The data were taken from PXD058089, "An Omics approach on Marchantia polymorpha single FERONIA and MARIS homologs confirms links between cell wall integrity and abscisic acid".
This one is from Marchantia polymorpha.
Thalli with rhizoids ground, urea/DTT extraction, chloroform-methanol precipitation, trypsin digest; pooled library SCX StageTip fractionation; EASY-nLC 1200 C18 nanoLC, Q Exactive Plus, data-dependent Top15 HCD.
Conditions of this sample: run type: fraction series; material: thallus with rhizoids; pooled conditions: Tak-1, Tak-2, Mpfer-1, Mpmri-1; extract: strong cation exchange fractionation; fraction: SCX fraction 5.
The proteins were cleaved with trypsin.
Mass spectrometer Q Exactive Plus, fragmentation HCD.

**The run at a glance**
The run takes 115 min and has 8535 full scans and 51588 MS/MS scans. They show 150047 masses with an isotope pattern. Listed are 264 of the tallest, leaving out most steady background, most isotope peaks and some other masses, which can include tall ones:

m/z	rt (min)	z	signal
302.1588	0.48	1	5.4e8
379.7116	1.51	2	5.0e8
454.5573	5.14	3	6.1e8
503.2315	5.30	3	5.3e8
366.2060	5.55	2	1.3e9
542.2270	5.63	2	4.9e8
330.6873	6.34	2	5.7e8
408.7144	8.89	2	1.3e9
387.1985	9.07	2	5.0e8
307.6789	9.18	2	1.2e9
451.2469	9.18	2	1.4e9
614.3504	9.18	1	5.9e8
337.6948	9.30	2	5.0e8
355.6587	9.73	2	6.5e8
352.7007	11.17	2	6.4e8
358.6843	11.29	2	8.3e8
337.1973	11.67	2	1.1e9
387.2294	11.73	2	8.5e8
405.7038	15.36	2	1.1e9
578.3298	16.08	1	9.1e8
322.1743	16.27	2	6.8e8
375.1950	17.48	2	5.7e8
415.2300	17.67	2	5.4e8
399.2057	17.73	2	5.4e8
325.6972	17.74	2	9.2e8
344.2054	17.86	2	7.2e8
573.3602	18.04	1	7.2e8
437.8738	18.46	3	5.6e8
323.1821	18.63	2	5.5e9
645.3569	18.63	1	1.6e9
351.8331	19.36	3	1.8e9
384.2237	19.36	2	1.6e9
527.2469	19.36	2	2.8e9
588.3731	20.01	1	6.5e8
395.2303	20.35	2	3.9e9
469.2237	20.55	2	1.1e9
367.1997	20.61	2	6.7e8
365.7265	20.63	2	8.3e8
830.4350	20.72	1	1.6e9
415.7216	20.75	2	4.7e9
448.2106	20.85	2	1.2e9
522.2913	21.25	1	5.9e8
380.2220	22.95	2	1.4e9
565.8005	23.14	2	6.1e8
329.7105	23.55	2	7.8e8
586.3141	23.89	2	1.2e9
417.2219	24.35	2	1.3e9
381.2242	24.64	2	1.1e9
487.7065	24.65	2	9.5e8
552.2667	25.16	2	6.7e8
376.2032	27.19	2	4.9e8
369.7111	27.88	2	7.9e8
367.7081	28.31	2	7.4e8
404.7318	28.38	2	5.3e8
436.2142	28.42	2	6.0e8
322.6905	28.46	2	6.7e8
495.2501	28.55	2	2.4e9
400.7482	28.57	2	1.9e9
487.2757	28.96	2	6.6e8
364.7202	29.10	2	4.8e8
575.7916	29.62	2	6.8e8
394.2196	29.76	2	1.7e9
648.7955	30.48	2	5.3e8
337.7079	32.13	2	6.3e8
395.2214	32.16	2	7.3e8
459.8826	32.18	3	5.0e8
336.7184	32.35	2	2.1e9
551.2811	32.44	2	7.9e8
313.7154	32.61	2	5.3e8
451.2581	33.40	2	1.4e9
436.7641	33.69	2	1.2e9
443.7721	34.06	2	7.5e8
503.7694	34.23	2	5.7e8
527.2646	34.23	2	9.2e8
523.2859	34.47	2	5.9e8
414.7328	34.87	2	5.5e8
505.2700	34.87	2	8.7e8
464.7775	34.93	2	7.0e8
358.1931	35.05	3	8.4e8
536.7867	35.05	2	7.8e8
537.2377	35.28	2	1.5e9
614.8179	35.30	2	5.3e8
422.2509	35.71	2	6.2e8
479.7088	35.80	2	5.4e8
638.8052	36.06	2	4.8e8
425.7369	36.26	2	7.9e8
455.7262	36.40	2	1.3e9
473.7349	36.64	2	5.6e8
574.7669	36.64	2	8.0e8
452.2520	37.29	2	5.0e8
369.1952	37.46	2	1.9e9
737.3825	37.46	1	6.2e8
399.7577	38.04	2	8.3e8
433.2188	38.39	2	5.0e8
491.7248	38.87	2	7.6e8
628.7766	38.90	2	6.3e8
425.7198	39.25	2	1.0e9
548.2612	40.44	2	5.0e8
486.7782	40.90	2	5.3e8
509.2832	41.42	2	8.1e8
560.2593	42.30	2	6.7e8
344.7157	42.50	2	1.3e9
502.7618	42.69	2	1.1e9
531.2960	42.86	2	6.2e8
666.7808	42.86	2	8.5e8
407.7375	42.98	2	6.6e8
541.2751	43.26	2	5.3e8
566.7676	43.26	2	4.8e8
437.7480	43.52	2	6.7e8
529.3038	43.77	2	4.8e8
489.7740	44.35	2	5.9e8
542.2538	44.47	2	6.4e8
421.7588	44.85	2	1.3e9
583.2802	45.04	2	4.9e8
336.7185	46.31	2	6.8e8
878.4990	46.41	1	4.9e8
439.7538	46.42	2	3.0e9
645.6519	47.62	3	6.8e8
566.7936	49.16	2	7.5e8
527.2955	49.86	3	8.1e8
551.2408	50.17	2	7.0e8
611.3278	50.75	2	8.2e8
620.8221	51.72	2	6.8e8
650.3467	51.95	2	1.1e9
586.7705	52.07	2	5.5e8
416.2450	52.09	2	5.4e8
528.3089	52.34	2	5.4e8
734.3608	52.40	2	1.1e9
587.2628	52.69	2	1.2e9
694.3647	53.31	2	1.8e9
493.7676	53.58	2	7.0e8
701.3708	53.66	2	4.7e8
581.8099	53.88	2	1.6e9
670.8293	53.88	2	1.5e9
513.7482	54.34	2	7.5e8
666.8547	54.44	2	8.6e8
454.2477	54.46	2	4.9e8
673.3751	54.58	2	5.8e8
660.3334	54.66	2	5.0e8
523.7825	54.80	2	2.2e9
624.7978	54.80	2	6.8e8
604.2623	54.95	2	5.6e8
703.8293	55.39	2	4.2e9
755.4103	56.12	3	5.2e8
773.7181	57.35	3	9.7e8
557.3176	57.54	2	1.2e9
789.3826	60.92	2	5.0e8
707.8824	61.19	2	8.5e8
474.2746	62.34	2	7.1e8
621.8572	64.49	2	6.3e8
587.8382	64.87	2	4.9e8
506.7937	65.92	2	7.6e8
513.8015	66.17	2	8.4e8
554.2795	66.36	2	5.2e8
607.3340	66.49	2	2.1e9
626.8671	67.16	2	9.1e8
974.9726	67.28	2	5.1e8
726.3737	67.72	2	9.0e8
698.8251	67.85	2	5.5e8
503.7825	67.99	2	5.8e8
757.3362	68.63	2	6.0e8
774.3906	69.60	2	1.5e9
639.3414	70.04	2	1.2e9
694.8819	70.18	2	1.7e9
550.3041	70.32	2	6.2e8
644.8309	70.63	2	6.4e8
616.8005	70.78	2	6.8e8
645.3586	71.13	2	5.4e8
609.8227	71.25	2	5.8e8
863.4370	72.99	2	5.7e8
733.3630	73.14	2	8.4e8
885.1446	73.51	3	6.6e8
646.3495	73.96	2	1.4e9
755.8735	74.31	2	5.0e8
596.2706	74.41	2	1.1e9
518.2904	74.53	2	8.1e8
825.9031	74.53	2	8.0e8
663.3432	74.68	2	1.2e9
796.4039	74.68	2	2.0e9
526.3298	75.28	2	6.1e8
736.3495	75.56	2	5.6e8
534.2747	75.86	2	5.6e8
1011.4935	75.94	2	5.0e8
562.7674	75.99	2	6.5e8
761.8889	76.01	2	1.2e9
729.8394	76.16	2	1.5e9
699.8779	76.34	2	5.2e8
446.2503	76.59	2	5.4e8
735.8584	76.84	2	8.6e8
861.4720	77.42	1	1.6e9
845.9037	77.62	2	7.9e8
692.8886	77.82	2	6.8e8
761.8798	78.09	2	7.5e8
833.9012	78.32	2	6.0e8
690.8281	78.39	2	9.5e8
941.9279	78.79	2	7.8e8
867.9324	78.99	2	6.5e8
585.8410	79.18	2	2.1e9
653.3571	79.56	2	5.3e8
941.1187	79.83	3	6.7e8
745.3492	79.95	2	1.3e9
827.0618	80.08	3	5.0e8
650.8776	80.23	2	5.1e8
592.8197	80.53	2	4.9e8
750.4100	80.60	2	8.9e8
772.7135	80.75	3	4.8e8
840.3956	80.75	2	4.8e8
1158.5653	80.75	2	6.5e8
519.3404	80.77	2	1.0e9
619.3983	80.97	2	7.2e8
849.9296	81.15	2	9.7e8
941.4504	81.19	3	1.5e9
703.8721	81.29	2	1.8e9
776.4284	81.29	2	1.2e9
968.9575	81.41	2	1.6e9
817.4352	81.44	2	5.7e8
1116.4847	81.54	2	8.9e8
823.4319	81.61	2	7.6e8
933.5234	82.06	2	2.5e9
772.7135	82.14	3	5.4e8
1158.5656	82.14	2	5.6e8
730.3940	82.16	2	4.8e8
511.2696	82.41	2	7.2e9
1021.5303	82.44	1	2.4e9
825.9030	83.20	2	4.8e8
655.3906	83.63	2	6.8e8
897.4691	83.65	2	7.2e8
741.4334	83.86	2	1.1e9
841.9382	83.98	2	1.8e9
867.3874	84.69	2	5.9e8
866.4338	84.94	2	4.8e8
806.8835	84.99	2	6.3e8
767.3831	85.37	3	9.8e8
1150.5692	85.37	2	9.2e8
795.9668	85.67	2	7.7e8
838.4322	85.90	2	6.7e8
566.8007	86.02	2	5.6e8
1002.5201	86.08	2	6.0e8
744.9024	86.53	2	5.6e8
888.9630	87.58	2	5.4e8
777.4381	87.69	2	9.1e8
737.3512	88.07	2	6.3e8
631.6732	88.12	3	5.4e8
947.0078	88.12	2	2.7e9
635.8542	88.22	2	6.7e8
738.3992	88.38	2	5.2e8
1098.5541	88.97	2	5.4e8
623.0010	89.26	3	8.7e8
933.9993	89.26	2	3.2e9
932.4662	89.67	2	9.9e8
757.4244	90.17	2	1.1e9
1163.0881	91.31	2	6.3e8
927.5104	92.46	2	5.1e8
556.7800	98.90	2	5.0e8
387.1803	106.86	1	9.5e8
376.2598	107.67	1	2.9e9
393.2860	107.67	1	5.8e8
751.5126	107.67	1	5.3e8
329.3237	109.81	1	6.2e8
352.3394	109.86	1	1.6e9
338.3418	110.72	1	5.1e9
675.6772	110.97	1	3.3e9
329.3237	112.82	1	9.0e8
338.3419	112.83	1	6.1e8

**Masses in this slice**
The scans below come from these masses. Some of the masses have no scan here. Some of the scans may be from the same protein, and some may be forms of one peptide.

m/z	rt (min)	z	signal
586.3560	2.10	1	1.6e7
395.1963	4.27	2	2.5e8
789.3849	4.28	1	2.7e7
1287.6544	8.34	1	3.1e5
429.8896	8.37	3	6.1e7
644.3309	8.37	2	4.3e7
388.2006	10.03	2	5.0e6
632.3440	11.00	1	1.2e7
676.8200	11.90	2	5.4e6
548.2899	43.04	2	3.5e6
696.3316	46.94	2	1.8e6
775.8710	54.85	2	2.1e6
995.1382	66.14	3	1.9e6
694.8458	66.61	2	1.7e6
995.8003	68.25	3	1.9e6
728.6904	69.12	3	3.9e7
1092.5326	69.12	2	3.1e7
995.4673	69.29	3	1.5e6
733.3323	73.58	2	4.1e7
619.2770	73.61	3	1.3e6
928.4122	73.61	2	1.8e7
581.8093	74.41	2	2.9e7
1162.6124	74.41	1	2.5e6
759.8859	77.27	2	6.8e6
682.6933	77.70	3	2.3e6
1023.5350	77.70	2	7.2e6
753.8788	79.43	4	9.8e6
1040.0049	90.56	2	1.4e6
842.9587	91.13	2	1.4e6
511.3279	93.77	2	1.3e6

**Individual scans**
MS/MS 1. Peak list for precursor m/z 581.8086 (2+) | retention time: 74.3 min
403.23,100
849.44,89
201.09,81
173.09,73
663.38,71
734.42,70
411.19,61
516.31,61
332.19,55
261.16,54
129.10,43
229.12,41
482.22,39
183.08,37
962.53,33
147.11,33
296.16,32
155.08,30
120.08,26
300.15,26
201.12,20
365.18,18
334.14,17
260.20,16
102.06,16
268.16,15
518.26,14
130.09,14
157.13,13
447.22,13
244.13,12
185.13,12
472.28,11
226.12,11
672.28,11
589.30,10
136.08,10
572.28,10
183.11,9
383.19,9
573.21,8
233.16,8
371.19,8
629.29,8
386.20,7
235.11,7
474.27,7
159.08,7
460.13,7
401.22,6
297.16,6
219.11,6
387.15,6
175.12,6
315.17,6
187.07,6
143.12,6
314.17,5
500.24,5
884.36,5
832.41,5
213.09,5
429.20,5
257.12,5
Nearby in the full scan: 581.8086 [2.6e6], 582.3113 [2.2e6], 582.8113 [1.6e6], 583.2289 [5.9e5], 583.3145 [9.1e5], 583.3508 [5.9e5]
Leading candidate: EALDAFIAANK [very strong, 99%]
From: Glutaredoxin domain-containing protein (AXG93_2269s1210, A0A176VIQ7)
What each peak is:
- y1, 147.11
- y2, 261.16
- y3, 332.19
- y4, 403.23
- y5, 516.31
- y6, 663.38
- y7, 734.42
- y8, 849.44
- y9, 962.53
- b2, 201.09
- b3, 314.17
- y1-18, 129.10
- y1-17, 130.09
- y2-17, 244.13
- y3-17, 315.17
- y4-17, 386.20
- y8-17, 832.41
- b2-18, 183.08
- b3-18, 296.16
- b4-18, 411.19
- b5-18, 482.22
- b6-18, 629.29
- a1, 102.06
- a2, 173.09
- int. AL-28, 157.13
- int. DA-28, 159.08
- int. AL, 185.13
- int. DA, 187.07
- int. LD-28, 201.12
- int. AF, 219.11
- int. LD, 229.12
- int. AAN, 257.12
- int. ALD, 300.15
- int. DAF, 334.14
- int. ALDA, 371.19
- int. LDAF, 447.22
- imm(F), 120.08

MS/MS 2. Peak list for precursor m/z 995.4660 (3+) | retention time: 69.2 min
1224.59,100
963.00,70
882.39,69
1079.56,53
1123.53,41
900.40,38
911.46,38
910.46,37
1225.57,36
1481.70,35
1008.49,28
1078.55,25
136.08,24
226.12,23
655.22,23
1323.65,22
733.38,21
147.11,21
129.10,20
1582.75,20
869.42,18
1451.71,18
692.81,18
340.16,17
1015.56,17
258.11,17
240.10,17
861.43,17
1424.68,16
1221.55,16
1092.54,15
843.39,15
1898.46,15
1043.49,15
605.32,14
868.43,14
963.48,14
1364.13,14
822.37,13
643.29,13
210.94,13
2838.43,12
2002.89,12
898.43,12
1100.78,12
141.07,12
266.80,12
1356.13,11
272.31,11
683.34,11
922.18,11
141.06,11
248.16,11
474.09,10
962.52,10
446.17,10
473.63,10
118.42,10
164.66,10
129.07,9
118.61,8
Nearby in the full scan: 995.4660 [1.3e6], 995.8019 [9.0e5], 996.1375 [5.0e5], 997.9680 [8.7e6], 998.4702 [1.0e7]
Leading candidate: EQN(+0.98)GNEKVPQNYTGTVTDFQQNSSGIK [moderate, 75%]; else EQNGN(+0.98)EKVPQNYTGTVTDFQQNSSGIK [very weak, 15%]
From: Uncharacterized protein (AXG93_221s1100, A0A176VMQ2)
What each peak is for the first candidate:
- y1, 147.11
- y6, 605.32
- y7, 733.38
- y8, 861.43
- y9, 1008.49
- y10, 1123.53
- y11, 1224.59
- y12, 1323.65
- y13, 1424.68
- y14, 1481.70
- y15, 1582.75
- y20^2+, 1092.54
- y25^2+, 1364.13
- b2, 258.11
- b8, 900.40
- y1-18, 129.10
- b2-18, 240.10
- b6-18, 655.22
- b8-18, 882.39
- b11-18, 1221.55
- b12-18^2+, 692.81
- b15-18^2+, 822.37
- int. PQ, 226.12
- int. PQN, 340.16
- imm(Y), 136.08

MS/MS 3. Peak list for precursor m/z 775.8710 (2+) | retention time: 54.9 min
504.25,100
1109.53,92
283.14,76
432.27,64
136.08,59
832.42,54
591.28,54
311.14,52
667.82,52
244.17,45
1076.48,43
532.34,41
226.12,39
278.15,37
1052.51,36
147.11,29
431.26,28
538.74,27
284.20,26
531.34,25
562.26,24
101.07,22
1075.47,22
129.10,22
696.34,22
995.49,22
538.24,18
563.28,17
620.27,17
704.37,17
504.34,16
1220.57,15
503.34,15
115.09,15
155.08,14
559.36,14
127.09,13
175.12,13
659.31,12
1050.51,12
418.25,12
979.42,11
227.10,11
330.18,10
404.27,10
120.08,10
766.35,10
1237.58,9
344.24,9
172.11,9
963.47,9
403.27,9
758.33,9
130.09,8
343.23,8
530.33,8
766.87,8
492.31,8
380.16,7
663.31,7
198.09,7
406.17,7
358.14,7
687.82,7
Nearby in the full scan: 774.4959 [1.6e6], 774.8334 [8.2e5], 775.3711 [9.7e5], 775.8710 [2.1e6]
Leading candidate: ASGPQGGYGALSPEMK with an M+1 precursor [very strong, 99%]
From: Glutaredoxin domain-containing protein (AXG93_2269s1210, A0A176VIQ7)
What each peak is:
- y1, 147.11
- y2, 278.15
- y4, 504.25
- y5, 591.28
- y6, 704.37
- y8, 832.42
- y9, 995.49
- y10, 1052.51
- y11, 1109.53
- y12, 1237.58
- y13^2+, 667.82
- y14^2+, 696.34
- y1-18, 129.10
- y1-17, 130.09
- y12-17, 1220.57
- y13-17^2+, 659.31
- y14-17^2+, 687.82
- b3-18, 198.09
- int. GP-28, 127.09
- int. GP, 155.08
- int. PQ, 226.12
- int. PE, 227.10
- int. PEM, 358.14
- int. QGGY, 406.17
- imm(Q), 101.07
- imm(Y), 136.08

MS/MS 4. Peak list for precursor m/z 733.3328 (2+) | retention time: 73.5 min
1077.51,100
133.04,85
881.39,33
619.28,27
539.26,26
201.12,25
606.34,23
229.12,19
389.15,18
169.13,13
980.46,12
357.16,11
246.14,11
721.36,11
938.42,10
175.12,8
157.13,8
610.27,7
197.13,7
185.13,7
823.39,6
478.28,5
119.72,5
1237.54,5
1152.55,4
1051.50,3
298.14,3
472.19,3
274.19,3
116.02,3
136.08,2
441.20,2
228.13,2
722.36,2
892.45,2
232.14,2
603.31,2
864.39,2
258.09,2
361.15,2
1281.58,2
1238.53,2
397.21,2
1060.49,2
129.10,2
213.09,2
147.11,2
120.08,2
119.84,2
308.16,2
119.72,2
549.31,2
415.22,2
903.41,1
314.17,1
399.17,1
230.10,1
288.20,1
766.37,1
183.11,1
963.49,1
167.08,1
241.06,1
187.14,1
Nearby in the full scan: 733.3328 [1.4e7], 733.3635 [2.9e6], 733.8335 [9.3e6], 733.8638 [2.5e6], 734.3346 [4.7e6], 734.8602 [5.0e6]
Leading candidate: DLC(+57.02)PVC(+57.02)DGAGFVR [very strong, 99%]
From: Uncharacterized protein (AXG93_942s1090, A0A176WEB0)
What each peak is:
- y1, 175.12
- y2, 274.19
- y4, 478.28
- y5, 549.31
- y6, 606.34
- y7, 721.36
- y8, 881.39
- y8^2+, 441.20
- y9, 980.46
- y10, 1077.51
- y10^2+, 539.26
- y11, 1237.54
- y11^2+, 619.28
- b2, 229.12
- b3, 389.15
- y10-17, 1060.49
- y11-18^2+, 610.27
- a2, 201.12
- a3, 361.15
- int. PV-28, 169.13
- int. PV, 197.13
- int. C(+57.02)P-28, 230.10
- int. C(+57.02)P, 258.09
- int. C(+57.02)PV, 357.16
- int. PVC(+57.02)D, 472.19
- imm(F), 120.08
- imm(C(cam)), 133.04

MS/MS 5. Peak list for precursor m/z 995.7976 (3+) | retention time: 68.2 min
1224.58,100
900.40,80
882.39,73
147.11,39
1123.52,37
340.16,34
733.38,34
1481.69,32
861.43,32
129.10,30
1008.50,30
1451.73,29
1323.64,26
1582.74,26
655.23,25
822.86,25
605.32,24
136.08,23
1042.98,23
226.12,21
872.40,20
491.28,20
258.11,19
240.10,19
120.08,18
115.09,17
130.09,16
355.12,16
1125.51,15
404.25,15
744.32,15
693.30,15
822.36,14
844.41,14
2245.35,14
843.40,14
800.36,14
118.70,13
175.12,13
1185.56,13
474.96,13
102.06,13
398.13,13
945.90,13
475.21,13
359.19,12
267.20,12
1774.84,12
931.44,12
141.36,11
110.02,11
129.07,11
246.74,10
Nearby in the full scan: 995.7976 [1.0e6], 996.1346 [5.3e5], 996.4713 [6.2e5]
Leading candidate: EQN(+0.98)GNEKVPQNYTGTVTDFQQNSSGIK with an M+1 precursor [strong, 85%]
From: Uncharacterized protein (AXG93_221s1100, A0A176VMQ2)
What each peak is:
- y1, 147.11
- y4, 404.25
- y5, 491.28
- y6, 605.32
- y7, 733.38
- y8, 861.43
- y9, 1008.50
- y10, 1123.52
- y11, 1224.58
- y12, 1323.64
- y14, 1481.69
- y15, 1582.74
- y19^2+, 1042.98
- b2, 258.11
- b8, 900.40
- b10, 1125.51
- y1-18, 129.10
- y1-17, 130.09
- y8-17, 844.41
- b2-18, 240.10
- b3-18, 355.12
- b6-18, 655.23
- b8-18, 882.39
- b12-17^2+, 693.30
- b15-18^2+, 822.36
- b15-17^2+, 822.86
- b16-17^2+, 872.40
- a1, 102.06
- int. PQ, 226.12
- int. PQN, 340.16
- imm(F), 120.08
- imm(Y), 136.08

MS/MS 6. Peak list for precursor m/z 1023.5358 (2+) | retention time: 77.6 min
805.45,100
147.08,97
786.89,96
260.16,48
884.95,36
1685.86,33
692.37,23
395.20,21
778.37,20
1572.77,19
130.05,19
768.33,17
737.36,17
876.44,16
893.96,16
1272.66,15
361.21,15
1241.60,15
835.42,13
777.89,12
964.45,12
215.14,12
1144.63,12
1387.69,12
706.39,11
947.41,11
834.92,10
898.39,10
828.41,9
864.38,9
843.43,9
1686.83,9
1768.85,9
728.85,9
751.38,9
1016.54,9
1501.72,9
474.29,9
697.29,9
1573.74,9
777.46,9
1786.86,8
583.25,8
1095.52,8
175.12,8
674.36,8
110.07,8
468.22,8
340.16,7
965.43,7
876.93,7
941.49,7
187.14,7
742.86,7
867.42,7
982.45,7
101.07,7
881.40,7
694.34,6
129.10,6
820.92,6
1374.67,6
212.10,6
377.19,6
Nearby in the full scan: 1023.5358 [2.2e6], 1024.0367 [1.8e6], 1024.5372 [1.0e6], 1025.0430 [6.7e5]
Leading candidate: VASHPSLLPNQQDNALTLQ [very strong, 99%]
From: Uncharacterized protein (AXG93_221s1100, A0A176VMQ2)
What each peak is:
- y1, 147.08
- y2, 260.16
- y3, 361.21
- y4, 474.29
- y11, 1241.60
- b4, 395.20
- b7, 692.37
- b8, 805.45
- b10, 1016.54
- b11, 1144.63
- b12, 1272.66
- b13, 1387.69
- b13^2+, 694.34
- b14, 1501.72
- b14^2+, 751.38
- b15, 1572.77
- b15^2+, 786.89
- b16, 1685.86
- b16^2+, 843.43
- b17^2+, 893.96
- y1-17, 130.05
- b4-18, 377.19
- b7-18, 674.36
- b14-17^2+, 742.86
- b15-18^2+, 777.89
- b15-17^2+, 778.37
- b16-17^2+, 834.92
- b17-18^2+, 884.95
- b18-18^2+, 941.49
- a8, 777.46
- int. LT-28, 187.14
- int. PN, 212.10
- int. LT, 215.14
- int. PNQ, 340.16
- int. PNQQ, 468.22
- int. PNQQD, 583.25
- int. PNQQDN, 697.29
- imm(Q), 101.07
- imm(H), 110.07
- b16-17^2+ M+1, 835.42

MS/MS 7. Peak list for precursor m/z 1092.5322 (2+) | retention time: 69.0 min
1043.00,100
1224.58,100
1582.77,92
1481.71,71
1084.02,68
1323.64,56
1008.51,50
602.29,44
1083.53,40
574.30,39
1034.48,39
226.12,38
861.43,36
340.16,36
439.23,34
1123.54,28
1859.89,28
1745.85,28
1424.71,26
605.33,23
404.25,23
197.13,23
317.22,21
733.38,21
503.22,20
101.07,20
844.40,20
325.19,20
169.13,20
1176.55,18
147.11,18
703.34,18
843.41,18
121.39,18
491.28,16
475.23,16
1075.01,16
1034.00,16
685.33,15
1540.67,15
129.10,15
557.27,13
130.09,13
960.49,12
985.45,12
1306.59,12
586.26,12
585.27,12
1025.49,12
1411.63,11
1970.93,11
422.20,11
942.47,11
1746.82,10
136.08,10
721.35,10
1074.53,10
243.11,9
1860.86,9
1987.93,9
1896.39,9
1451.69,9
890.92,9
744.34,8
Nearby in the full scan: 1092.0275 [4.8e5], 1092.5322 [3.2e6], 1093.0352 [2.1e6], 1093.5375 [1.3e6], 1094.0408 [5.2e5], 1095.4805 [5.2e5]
Leading candidate: VPQNYTGTVTDFQQNSSGIK [very strong, 99%]
From: Uncharacterized protein (AXG93_221s1100, A0A176VMQ2)
What each peak is:
- y1, 147.11
- y3, 317.22
- y4, 404.25
- y5, 491.28
- y6, 605.33
- y7, 733.38
- y8, 861.43
- y9, 1008.51
- y10, 1123.54
- y11, 1224.58
- y13, 1424.71
- y14, 1481.71
- y15, 1582.77
- y16, 1745.85
- y17, 1859.89
- y18, 1987.93
- y19^2+, 1043.00
- b2, 197.13
- b3, 325.19
- b4, 439.23
- b5, 602.29
- b6, 703.34
- b9, 960.49
- b11, 1176.55
- b12, 1323.64
- b13, 1451.69
- y1-18, 129.10
- y1-17, 130.09
- y18-17, 1970.93
- y18-18^2+, 985.45
- y19-18^2+, 1034.00
- y19-17^2+, 1034.48
- b4-17, 422.20
- b5-17, 585.27
- b6-18, 685.33
- b8-18, 843.41
- b9-18, 942.47
- b12-17, 1306.59
- a2, 169.13
- a5, 574.30
- precursor-18^2+, 1083.53
- precursor-17^2+, 1084.02
- int. PQ, 226.12
- int. QN, 243.11
- int. PQN, 340.16
- int. PQNY, 503.22
- imm(Q), 101.07
- imm(Y), 136.08

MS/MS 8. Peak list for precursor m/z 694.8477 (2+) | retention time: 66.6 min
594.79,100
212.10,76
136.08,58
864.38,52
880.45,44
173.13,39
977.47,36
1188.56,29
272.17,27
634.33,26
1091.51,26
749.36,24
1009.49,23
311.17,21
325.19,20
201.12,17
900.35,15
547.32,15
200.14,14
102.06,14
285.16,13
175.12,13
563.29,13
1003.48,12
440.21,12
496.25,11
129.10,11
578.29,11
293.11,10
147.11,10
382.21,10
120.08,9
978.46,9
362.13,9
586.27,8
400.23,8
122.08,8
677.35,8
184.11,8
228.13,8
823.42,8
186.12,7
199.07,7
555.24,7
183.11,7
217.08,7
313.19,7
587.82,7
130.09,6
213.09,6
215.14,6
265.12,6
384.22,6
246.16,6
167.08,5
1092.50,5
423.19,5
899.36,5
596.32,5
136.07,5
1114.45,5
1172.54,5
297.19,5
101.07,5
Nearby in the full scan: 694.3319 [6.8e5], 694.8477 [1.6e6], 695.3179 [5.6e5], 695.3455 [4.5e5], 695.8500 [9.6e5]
Leading candidate: SLPNIDDAYQPR [strong, 90%]
From: Pachytene checkpoint protein 2 homolog (AXG93_3719s1200, A0A176VP42)
What each peak is:
- y1, 175.12
- y2, 272.17
- y3, 400.23
- y4, 563.29
- y5, 634.33
- y6, 749.36
- y7, 864.38
- y8, 977.47
- y9, 1091.51
- y10, 1188.56
- y10^2+, 594.79
- b2, 201.12
- y10-17^2+, 586.27
- b2-18, 183.11
- a2, 173.13
- int. PN-28, 184.11
- int. NI-28, 200.14
- int. PN, 212.10
- int. NI, 228.13
- int. LPN, 325.19
- int. PNID, 440.21
- int. PNIDD, 555.24
- imm(Q), 101.07
- imm(Y), 136.08

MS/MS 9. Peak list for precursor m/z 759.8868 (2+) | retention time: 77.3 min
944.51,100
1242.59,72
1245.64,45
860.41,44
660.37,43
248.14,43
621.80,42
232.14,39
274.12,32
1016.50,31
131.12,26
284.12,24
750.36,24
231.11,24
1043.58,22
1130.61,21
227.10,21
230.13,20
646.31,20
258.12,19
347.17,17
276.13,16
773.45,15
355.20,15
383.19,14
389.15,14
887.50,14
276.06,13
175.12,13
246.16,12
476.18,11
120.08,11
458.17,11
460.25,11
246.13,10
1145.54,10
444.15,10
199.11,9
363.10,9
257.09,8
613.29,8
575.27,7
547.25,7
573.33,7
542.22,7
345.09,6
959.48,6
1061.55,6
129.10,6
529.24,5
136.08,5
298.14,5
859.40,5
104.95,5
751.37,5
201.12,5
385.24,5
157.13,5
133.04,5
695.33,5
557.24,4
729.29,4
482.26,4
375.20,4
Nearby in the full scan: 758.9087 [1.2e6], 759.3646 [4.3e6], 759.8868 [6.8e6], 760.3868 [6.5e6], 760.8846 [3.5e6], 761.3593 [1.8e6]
Leading candidate: LC(+57.02)DSVGNISLIDGR [strong, 90%]
From: Uncharacterized protein (AXG93_632s1170, A0A176WHR2)
What each peak is:
- y1, 175.12
- y2, 232.14
- y3, 347.17
- y4, 460.25
- y5, 573.33
- y6, 660.37
- y7, 773.45
- y8, 887.50
- y9, 944.51
- y10, 1043.58
- y11, 1130.61
- y12, 1245.64
- b2, 274.12
- b3, 389.15
- b4, 476.18
- b8, 859.40
- b4-18, 458.17
- b7-17, 729.29
- a2, 246.13
- precursor-17^2+, 751.37
- int. IS, 201.12
- int. C(+57.02)D, 276.06
- int. C(+57.02)DS-18, 345.09
- int. C(+57.02)DS, 363.10
- imm(C(cam)), 133.04
Probable second peptide in the scan: QFPEGVVDAAEEAR, charge 2, m/z 759.37; its peaks: y2 246.16, b2 276.13, y3 375.20, y6 646.31, y8 860.41, y9 959.48, y10 1016.50, y11 1145.54, y12 1242.59

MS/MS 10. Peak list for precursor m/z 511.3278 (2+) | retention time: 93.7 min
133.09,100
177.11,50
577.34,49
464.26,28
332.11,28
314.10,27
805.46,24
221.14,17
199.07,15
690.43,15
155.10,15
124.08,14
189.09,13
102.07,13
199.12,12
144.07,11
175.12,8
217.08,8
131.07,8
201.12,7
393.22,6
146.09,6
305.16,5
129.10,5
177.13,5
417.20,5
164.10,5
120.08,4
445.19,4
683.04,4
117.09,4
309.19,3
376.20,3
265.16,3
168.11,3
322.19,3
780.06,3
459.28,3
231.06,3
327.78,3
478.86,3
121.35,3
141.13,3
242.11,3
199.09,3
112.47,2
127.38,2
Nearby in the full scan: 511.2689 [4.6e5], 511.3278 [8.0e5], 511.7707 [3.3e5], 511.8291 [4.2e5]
Leading candidate: unknown
Seems to contain ions of: DTDILAAFR, charge 2, m/z 511.27; its peaks: y1 175.12, b2 217.08, y2 322.19, b3 332.11, y3 393.22, b4 445.19, y4 464.26, y5 577.34, y6 690.43, y7 805.46

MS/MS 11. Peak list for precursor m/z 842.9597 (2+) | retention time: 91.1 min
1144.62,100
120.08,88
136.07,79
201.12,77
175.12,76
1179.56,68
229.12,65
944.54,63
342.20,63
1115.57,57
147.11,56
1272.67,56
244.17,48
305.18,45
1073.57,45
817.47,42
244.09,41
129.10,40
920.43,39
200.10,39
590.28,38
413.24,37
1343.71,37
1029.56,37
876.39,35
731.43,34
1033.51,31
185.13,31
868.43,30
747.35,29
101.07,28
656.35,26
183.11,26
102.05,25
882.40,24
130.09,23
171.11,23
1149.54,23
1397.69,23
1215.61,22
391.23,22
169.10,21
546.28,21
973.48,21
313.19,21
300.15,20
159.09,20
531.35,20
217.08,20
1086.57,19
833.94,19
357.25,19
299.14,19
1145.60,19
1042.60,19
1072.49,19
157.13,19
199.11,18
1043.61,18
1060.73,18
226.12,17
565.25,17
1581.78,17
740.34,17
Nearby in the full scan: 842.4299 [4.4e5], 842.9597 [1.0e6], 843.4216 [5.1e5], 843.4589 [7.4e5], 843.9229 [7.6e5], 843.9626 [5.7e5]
Leading candidate: LDLAQAENVAELISAK [very strong, 99%]
From: TrmE-type G domain-containing protein (AXG93_4620s1750, A0A176VX28)
What each peak is:
- y1, 147.11
- y3, 305.18
- y5, 531.35
- y7, 731.43
- y9, 944.54
- y10, 1073.57
- y11, 1144.62
- y12, 1272.67
- y13, 1343.71
- b2, 229.12
- b3, 342.20
- b4, 413.24
- y1-18, 129.10
- y1-17, 130.09
- a2, 201.12
- precursor-18^2+, 833.94
- int. DLA, 300.15
- int. LAQ, 313.19
- imm(Q), 101.07
- imm(E), 102.05

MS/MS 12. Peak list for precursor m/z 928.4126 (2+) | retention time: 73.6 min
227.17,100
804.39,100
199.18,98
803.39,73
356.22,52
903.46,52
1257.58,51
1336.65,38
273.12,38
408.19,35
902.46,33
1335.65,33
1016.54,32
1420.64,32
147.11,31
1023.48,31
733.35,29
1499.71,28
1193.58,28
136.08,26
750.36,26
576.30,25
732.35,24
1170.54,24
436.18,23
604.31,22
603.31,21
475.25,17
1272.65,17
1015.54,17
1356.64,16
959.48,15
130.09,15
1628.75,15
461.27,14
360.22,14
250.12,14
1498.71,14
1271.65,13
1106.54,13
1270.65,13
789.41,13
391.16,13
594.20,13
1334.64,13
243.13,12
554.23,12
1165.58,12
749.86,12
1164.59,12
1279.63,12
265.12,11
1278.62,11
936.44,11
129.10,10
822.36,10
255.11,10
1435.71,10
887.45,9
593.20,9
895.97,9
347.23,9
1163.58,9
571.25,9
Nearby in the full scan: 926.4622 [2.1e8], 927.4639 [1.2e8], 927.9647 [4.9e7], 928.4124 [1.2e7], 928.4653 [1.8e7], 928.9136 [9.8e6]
Leading candidate: ASNYYSFSM(+15.99)NVDNSLK [very strong, 99%]
From: Uncharacterized protein (AXG93_221s1100, A0A176VMQ2)
What each peak is:
- y1, 147.11
- y3, 347.23
- y4, 461.27
- y5, 576.30
- y7, 789.41
- y8, 936.44
- y9, 1023.48
- y10, 1170.54
- y11, 1257.58
- y12, 1420.64
- b3, 273.12
- b4, 436.18
- y1-18, 129.10
- y1-17, 130.09
- y9-64, 959.48
- y10-64, 1106.54
- y11-64, 1193.58
- y12-64, 1356.64
- b3-18, 255.11
- a4, 408.19
- imm(Y), 136.08

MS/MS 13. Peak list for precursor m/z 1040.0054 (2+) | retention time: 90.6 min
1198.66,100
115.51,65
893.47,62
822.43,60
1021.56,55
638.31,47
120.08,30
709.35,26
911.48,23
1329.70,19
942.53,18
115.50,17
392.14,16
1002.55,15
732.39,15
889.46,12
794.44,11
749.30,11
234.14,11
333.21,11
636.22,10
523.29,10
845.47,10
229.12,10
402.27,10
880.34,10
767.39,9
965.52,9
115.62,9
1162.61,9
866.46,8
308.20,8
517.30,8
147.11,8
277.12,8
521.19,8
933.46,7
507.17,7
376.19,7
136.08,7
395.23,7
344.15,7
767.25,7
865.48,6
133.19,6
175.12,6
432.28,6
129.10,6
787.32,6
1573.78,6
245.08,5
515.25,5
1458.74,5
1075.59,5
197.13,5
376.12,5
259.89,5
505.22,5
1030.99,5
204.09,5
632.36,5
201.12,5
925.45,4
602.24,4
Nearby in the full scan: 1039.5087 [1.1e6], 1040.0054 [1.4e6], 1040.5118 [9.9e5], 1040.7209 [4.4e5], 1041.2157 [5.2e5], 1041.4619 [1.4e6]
Leading candidate: LDFEDEMPVLEQAEVVSK with an M+1 precursor [very strong, 99%]
From: TrmE-type G domain-containing protein (AXG93_4620s1750, A0A176VX28)
What each peak is:
- y1, 147.11
- y2, 234.14
- y3, 333.21
- y4, 432.28
- y6, 632.36
- y8, 889.46
- y9, 1002.55
- y11, 1198.66
- y12, 1329.70
- y13, 1458.74
- y14, 1573.78
- y16^2+, 925.45
- b2, 229.12
- b3, 376.19
- b4, 505.22
- b6, 749.30
- b7, 880.34
- y1-18, 129.10
- b5-18, 602.24
- a2, 201.12
- precursor-17^2+, 1030.99
- int. DEM, 376.12
- int. DFE, 392.14
- int. DFED, 507.17
- int. FEDE, 521.19
- imm(F), 120.08

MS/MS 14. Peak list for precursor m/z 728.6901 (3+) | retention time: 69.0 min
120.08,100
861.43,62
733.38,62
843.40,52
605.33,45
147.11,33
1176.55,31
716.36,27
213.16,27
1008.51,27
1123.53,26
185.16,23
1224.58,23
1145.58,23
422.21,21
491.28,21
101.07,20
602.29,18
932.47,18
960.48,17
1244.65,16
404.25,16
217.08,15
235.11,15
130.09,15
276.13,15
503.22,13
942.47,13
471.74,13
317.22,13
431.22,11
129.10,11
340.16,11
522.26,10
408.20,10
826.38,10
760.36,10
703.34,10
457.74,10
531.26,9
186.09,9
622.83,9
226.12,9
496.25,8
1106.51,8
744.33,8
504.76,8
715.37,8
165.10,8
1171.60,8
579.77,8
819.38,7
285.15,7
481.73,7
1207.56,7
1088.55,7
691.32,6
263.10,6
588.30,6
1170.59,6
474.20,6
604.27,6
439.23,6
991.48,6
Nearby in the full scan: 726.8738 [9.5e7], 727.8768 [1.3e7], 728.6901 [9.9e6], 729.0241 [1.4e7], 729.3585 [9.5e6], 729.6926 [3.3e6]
The same neutral mass as scan 7, at another charge and at about the same time. The peaks in common include scan 7's y3, y4, y5, y6, y7, y9, y10 and y11.
Leading candidate: VPQNYTGTVTDFQQNSSGIK [very strong, 99%]
From: Uncharacterized protein (AXG93_221s1100, A0A176VMQ2)
What each peak is:
- y1, 147.11
- y3, 317.22
- y4, 404.25
- y5, 491.28
- y6, 605.33
- y7, 733.38
- y9, 1008.51
- y9^2+, 504.76
- y10, 1123.53
- y11, 1224.58
- b4, 439.23
- b5, 602.29
- b6, 703.34
- b7, 760.36
- b9, 960.48
- b11, 1176.55
- y1-18, 129.10
- y1-17, 130.09
- y6-17, 588.30
- y7-18, 715.37
- y7-17, 716.36
- y9-17, 991.48
- y9-17^2+, 496.25
- y10-17, 1106.51
- y11-17, 1207.56
- b8-18, 843.40
- b9-18, 942.47
- int. TD, 217.08
- int. PQ, 226.12
- int. DF-28, 235.11
- int. DF, 263.10
- int. FQ, 276.13
- int. PQN, 340.16
- int. PQNY, 503.22
- int. PQNYT, 604.27
- imm(Q), 101.07
- imm(F), 120.08

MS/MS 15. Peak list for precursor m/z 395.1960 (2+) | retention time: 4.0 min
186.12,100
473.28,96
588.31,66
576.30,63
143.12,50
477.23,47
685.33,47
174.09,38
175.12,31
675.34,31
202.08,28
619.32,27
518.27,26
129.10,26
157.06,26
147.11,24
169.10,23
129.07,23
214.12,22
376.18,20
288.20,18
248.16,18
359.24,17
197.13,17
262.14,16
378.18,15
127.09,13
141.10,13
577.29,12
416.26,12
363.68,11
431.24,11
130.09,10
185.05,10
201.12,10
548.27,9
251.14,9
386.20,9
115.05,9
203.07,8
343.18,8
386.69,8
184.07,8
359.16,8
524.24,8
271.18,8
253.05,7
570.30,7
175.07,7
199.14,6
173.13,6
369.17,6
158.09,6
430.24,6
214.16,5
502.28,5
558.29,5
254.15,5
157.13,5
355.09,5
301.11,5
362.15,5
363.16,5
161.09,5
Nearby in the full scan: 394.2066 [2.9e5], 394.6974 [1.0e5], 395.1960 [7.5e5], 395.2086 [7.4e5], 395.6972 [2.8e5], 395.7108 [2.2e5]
Leading candidate: NSDGGALR [very strong, 99%]
From: Uncharacterized protein (AXG93_942s1090, A0A176WEB0)
What each peak is:
- y1, 175.12
- y2, 288.20
- y3, 359.24
- y4, 416.26
- y5, 473.28
- y6, 588.31
- y7, 675.34
- b2, 202.08
- y1-17, 158.09
- y2-17, 271.18
- y6-18, 570.30
- b2-18, 184.07
- b2-17, 185.05
- a2, 174.09
- int. DGGA, 301.11

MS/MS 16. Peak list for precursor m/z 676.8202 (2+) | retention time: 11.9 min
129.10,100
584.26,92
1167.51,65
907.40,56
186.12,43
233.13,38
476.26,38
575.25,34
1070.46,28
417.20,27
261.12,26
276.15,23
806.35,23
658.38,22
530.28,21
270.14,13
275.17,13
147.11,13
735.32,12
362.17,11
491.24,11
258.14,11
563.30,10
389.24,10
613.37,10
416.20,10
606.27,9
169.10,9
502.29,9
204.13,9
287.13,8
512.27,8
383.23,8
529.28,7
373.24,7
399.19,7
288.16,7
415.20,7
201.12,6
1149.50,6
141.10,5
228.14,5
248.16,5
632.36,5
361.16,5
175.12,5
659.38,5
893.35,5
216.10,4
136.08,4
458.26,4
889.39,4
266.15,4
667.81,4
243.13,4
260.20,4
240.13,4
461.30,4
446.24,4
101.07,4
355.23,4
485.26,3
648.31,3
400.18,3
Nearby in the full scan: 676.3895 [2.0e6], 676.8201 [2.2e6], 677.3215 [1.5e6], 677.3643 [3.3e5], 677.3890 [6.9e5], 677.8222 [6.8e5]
Leading candidate: GKPYTAEDSEAGK [very strong, 99%]
From: Uncharacterized protein (AXG93_632s1170, A0A176WHR2)
What each peak is:
- y1, 147.11
- y2, 204.13
- y3, 275.17
- y5, 491.24
- y6, 606.27
- y7, 735.32
- y8, 806.35
- y9, 907.40
- y10, 1070.46
- y11, 1167.51
- y11^2+, 584.26
- y12^2+, 648.31
- b2, 186.12
- b4, 446.24
- b11, 1149.50
- b11^2+, 575.25
- y1-18, 129.10
- y3-17, 258.14
- y9-18, 889.39
- b2-17, 169.10
- b3-17, 266.15
- b5-18, 529.28
- precursor-18^2+, 667.81
- int. PY-28, 233.13
- int. PY, 261.12
- int. PYT, 362.17
- imm(Y), 136.08

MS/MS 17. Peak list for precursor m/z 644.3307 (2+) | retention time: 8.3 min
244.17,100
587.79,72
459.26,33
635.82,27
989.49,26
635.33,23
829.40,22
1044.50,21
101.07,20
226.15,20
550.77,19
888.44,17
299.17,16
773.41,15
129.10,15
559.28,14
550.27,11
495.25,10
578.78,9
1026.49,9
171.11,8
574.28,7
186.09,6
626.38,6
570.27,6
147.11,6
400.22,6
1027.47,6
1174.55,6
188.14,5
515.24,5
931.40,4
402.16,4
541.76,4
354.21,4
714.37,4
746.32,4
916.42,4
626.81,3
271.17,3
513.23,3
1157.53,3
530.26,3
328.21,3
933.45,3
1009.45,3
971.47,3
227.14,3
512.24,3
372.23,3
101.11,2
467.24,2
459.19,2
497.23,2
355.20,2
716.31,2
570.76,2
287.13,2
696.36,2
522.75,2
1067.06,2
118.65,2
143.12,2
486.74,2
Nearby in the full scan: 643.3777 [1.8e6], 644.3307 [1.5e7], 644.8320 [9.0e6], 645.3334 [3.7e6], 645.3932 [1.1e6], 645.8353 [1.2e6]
Leading candidate: IGQTDKADSQPK [very strong, 99%]
From: Uncharacterized protein (AXG93_942s1090, A0A176WEB0)
What each peak is:
- y1, 147.11
- y2, 244.17
- y3, 372.23
- y4, 459.26
- y5, 574.28
- y7, 773.41
- y8, 888.44
- y9, 989.49
- y9^2+, 495.25
- y10^2+, 559.28
- y11^2+, 587.79
- b2, 171.11
- b3, 299.17
- b4, 400.22
- b5, 515.24
- b7, 714.37
- b8, 829.40
- b10, 1044.50
- b10^2+, 522.75
- y1-18, 129.10
- y2-18, 226.15
- y2-17, 227.14
- y3-18, 354.21
- y3-17, 355.20
- y9-18, 971.47
- y10-18^2+, 550.27
- y10-17^2+, 550.77
- y11-17, 1157.53
- y11-18^2+, 578.78
- b5-18, 497.23
- b7-18, 696.36
- b10-18, 1026.49
- b10-17, 1027.47
- a2, 143.12
- a3, 271.17
- precursor-18^2+, 635.33
- precursor-17^2+, 635.82
- int. GQ, 186.09
- int. GQT, 287.13
- int. GQTD, 402.16
- imm(Q), 101.07
- imm(K), 101.11

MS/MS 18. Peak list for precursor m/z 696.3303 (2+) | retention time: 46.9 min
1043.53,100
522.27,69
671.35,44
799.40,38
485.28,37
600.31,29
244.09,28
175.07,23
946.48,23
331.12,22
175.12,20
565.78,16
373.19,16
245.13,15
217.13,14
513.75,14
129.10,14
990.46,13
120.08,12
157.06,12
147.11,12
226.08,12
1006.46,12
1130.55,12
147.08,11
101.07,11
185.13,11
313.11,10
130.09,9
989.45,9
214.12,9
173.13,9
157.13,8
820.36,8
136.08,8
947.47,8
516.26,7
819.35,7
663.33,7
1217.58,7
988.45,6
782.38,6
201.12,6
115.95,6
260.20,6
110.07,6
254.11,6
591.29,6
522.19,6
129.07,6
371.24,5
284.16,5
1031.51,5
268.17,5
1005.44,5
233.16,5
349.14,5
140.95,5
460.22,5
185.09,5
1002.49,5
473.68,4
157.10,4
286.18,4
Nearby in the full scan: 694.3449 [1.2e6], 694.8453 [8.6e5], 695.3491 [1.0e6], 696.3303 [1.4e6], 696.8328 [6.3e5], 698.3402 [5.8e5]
Leading candidate: SSSSPFQADGGPVR [very strong, 99%]
From: Calcineurin-like phosphoesterase domain-containing protein (Mp_5g10440, A0AAF6BGY2)
What each peak is:
- y1, 175.12
- y3, 371.24
- y5, 485.28
- y6, 600.31
- y7, 671.35
- y8, 799.40
- y9, 946.48
- y10, 1043.53
- y10^2+, 522.27
- y11, 1130.55
- y11^2+, 565.78
- y12, 1217.58
- b2, 175.07
- b4, 349.14
- y8-17, 782.38
- y10-17^2+, 513.75
- b2-18, 157.06
- b3-18, 244.09
- b4-18, 331.12
- a2, 147.08
- int. SP-28, 157.10
- int. SP, 185.09
- int. PF-28, 217.13
- int. PF, 245.13
- int. PFQ, 373.19
- int. SPFQ, 460.22
- imm(Q), 101.07
- imm(F), 120.08

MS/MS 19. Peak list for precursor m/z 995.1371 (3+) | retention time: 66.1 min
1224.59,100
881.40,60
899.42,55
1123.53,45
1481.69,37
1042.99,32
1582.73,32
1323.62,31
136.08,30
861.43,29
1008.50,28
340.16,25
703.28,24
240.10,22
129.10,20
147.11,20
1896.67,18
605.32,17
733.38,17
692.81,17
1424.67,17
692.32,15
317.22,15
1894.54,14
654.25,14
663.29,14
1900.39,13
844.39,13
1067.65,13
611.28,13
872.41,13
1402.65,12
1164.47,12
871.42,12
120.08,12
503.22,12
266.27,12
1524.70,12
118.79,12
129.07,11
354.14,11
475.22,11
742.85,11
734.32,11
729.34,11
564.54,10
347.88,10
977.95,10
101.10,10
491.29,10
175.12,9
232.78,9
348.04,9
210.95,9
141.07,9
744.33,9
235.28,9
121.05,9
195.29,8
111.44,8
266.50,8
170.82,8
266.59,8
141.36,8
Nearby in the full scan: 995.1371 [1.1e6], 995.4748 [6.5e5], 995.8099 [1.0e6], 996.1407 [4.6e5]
Against scan 7, this peptide measures about 799.34 Da heavier. Shared peaks include scan 7's y5, y6, y7, y8, y9, y10, y11 and y19^2+.
Leading candidate: EQNGNEKVPQNYTGTVTDFQQNSSGIK [strong, 90%]
From: Uncharacterized protein (AXG93_221s1100, A0A176VMQ2)
What each peak is:
- y1, 147.11
- y3, 317.22
- y5, 491.29
- y6, 605.32
- y7, 733.38
- y8, 861.43
- y9, 1008.50
- y10, 1123.53
- y11, 1224.59
- y19^2+, 1042.99
- b8, 899.42
- y1-18, 129.10
- b2-18, 240.10
- b3-18, 354.14
- b6-18, 654.25
- b8-18, 881.40
- b11-17^2+, 611.28
- b12-18^2+, 692.32
- b12-17^2+, 692.81
- b13-18^2+, 742.85
- b16-18^2+, 871.42
- int. PQN, 340.16
- int. PQNY, 503.22
- imm(F), 120.08
- imm(Y), 136.08

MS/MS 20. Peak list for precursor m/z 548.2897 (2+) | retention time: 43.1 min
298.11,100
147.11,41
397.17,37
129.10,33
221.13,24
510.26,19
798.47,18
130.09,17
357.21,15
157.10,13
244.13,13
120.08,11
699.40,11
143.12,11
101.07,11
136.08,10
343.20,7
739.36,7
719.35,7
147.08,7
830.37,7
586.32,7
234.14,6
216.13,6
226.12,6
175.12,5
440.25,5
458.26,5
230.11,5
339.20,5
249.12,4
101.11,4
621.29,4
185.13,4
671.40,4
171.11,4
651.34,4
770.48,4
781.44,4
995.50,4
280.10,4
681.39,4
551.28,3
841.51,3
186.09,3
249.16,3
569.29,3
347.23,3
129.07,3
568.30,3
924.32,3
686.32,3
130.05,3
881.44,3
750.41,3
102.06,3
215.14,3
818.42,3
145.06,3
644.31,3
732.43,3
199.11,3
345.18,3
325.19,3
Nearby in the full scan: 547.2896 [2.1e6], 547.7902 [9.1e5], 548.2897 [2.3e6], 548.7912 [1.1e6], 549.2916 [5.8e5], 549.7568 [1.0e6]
Leading candidate: KDLTQIVC(+47.98)K [strong, 90%]
From: Uncharacterized protein (AXG93_942s1090, A0A176WEB0)
What each peak is:
- y1, 147.11
- y2, 298.11
- y3, 397.17
- y4, 510.26
- y6, 739.36
- b2, 244.13
- b3, 357.21
- b4, 458.26
- b5, 586.32
- b6, 699.40
- b7, 798.47
- y1-18, 129.10
- y1-17, 130.09
- y2-18, 280.10
- y5-17, 621.29
- b2-18, 226.12
- b3-18, 339.20
- b4-18, 440.25
- b5-18, 568.30
- b5-17, 569.29
- b6-18, 681.39
- b7-17, 781.44
- a1, 101.11
- a2, 216.13
- a7, 770.48
- int. LT, 215.14
- int. TQ, 230.11
- int. LTQ-18, 325.19
- int. LTQ, 343.20
- imm(Q), 101.07

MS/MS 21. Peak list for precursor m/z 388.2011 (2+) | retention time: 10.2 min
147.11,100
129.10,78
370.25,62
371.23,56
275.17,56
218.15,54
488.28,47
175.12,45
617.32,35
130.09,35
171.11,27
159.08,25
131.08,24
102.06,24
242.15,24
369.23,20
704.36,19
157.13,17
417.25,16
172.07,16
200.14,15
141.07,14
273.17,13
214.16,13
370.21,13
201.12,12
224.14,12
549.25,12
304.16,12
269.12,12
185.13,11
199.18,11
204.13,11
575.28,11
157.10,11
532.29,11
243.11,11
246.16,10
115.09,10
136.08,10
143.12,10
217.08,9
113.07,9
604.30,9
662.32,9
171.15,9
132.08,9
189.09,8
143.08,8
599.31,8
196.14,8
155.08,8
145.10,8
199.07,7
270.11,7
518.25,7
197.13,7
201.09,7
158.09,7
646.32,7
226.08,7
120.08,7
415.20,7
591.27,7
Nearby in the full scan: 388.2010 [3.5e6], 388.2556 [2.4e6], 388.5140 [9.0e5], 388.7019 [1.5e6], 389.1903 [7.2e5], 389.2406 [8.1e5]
Leading candidate: ASEALER [strong, 95%]
From: TrmE-type G domain-containing protein (AXG93_4620s1750, A0A176VX28)
What each peak is:
- y1, 175.12
- y2, 304.16
- y3, 417.25
- y4, 488.28
- y5, 617.32
- y6, 704.36
- b2, 159.08
- y1-17, 158.09
- y5-18, 599.31
- b2-18, 141.07
- b3-18, 270.11
- a2, 131.08
- imm(E), 102.06

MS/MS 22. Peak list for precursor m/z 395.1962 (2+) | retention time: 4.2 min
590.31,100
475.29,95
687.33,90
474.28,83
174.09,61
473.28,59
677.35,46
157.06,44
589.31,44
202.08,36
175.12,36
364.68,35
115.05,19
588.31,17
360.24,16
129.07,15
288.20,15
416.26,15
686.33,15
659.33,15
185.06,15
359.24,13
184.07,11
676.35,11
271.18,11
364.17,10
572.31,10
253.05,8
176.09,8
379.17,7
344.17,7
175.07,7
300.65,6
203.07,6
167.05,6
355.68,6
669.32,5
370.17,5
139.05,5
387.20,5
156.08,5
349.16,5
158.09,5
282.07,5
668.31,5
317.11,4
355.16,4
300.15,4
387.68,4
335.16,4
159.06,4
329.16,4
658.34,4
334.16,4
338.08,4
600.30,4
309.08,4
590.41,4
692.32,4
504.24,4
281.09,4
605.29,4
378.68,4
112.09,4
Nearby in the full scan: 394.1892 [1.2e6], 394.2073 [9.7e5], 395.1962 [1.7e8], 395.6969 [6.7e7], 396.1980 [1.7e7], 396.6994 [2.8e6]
The same precursor as scan 15 and at about the same time. The peaks in common include scan 15's b2, y1, y2, y3, y4, y5 and y6.
Leading candidate: NSDGGALR [very strong, 99%]
From: Uncharacterized protein (AXG93_942s1090, A0A176WEB0)
What each peak is:
- y1, 175.12
- y2, 288.20
- y3, 359.24
- y4, 416.26
- y5, 473.28
- y6, 588.31
- b2, 202.08
- b3, 317.11
- y1-17, 158.09
- y2-17, 271.18
- b2-18, 184.07
- b2-17, 185.06
- a2, 174.09
- imm(R-17), 112.09

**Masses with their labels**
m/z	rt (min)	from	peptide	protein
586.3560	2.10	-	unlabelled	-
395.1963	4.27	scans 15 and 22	NSDGGALR	Uncharacterized protein (A0A176WEB0)
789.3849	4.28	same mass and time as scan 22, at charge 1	NSDGGALR	Uncharacterized protein (A0A176WEB0)
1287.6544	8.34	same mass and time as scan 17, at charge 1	IGQTDKADSQPK	Uncharacterized protein (A0A176WEB0)
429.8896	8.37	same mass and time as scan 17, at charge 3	IGQTDKADSQPK	Uncharacterized protein (A0A176WEB0)
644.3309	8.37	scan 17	IGQTDKADSQPK	Uncharacterized protein (A0A176WEB0)
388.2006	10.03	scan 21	ASEALER	TrmE-type G domain-containing protein (A0A176VX28)
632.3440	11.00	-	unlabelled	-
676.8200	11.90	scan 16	GKPYTAEDSEAGK	Uncharacterized protein (A0A176WHR2)
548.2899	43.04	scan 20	KDLTQIVC(+47.98)K	Uncharacterized protein (A0A176WEB0)
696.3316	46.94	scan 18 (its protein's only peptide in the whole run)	SSSSPFQADGGPVR	Calcineurin-like phosphoesterase domain-containing protein (A0AAF6BGY2) (rests on one peptide)
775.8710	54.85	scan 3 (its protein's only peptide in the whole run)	ASGPQGGYGALSPEMK with an M+1 precursor	Glutaredoxin domain-containing protein (A0A176VIQ7) (rests on one peptide)
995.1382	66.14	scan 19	EQNGNEKVPQNYTGTVTDFQQNSSGIK	Uncharacterized protein (A0A176VMQ2)
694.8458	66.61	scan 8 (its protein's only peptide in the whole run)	SLPNIDDAYQPR	Pachytene checkpoint protein 2 homolog (A0A176VP42) (rests on one peptide)
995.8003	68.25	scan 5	EQN(+0.98)GNEKVPQNYTGTVTDFQQNSSGIK with an M+1 precursor	Uncharacterized protein (A0A176VMQ2)
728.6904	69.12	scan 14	VPQNYTGTVTDFQQNSSGIK	Uncharacterized protein (A0A176VMQ2)
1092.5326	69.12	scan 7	VPQNYTGTVTDFQQNSSGIK	Uncharacterized protein (A0A176VMQ2)
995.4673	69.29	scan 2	EQN(+0.98)GNEKVPQNYTGTVTDFQQNSSGIK (uncertain)	Uncharacterized protein (A0A176VMQ2)
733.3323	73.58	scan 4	DLC(+57.02)PVC(+57.02)DGAGFVR	Uncharacterized protein (A0A176WEB0)
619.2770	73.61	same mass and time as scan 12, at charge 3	ASNYYSFSM(+15.99)NVDNSLK	Uncharacterized protein (A0A176VMQ2)
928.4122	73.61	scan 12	ASNYYSFSM(+15.99)NVDNSLK	Uncharacterized protein (A0A176VMQ2)
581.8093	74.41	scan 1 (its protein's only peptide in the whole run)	EALDAFIAANK	Glutaredoxin domain-containing protein (A0A176VIQ7) (rests on one peptide)
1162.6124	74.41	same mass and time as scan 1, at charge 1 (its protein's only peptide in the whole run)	EALDAFIAANK	Glutaredoxin domain-containing protein (A0A176VIQ7) (rests on one peptide)
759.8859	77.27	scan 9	LC(+57.02)DSVGNISLIDGR	Uncharacterized protein (A0A176WHR2)
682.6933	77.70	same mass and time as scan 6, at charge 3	VASHPSLLPNQQDNALTLQ	Uncharacterized protein (A0A176VMQ2)
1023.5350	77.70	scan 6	VASHPSLLPNQQDNALTLQ	Uncharacterized protein (A0A176VMQ2)
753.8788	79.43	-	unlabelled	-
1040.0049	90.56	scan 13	LDFEDEMPVLEQAEVVSK with an M+1 precursor	TrmE-type G domain-containing protein (A0A176VX28)
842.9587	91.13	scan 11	LDLAQAENVAELISAK	TrmE-type G domain-containing protein (A0A176VX28)
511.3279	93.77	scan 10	unlabelled	-

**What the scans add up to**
- Scans 1 and 3: 2 peptides of Glutaredoxin domain-containing protein (AXG93_2269s1210, A0A176VIQ7). These scans cover residues 79-105 of its 195 residues.
- Scans 2, 5, 6, 7, 12, 14 and 19: 4 peptides of Uncharacterized protein (AXG93_221s1100, A0A176VMQ2). These scans cover residues 49-75, 81-96 and 102-120 of its 140 residues.
- Scans 4, 15, 17, 20 and 22: 4 peptides of Uncharacterized protein (AXG93_942s1090, A0A176WEB0). These scans cover residues 90-110, 116-124 and 132-143 of its 148 residues.
- Scans 9 and 16: 2 peptides of Uncharacterized protein (AXG93_632s1170, A0A176WHR2). These scans cover residues 73-99 of its 166 residues.
- Scans 11, 13 and 21: 3 peptides of TrmE-type G domain-containing protein (AXG93_4620s1750, A0A176VX28). These scans cover residues 213-228, 266-283 and 515-521 of its 570 residues.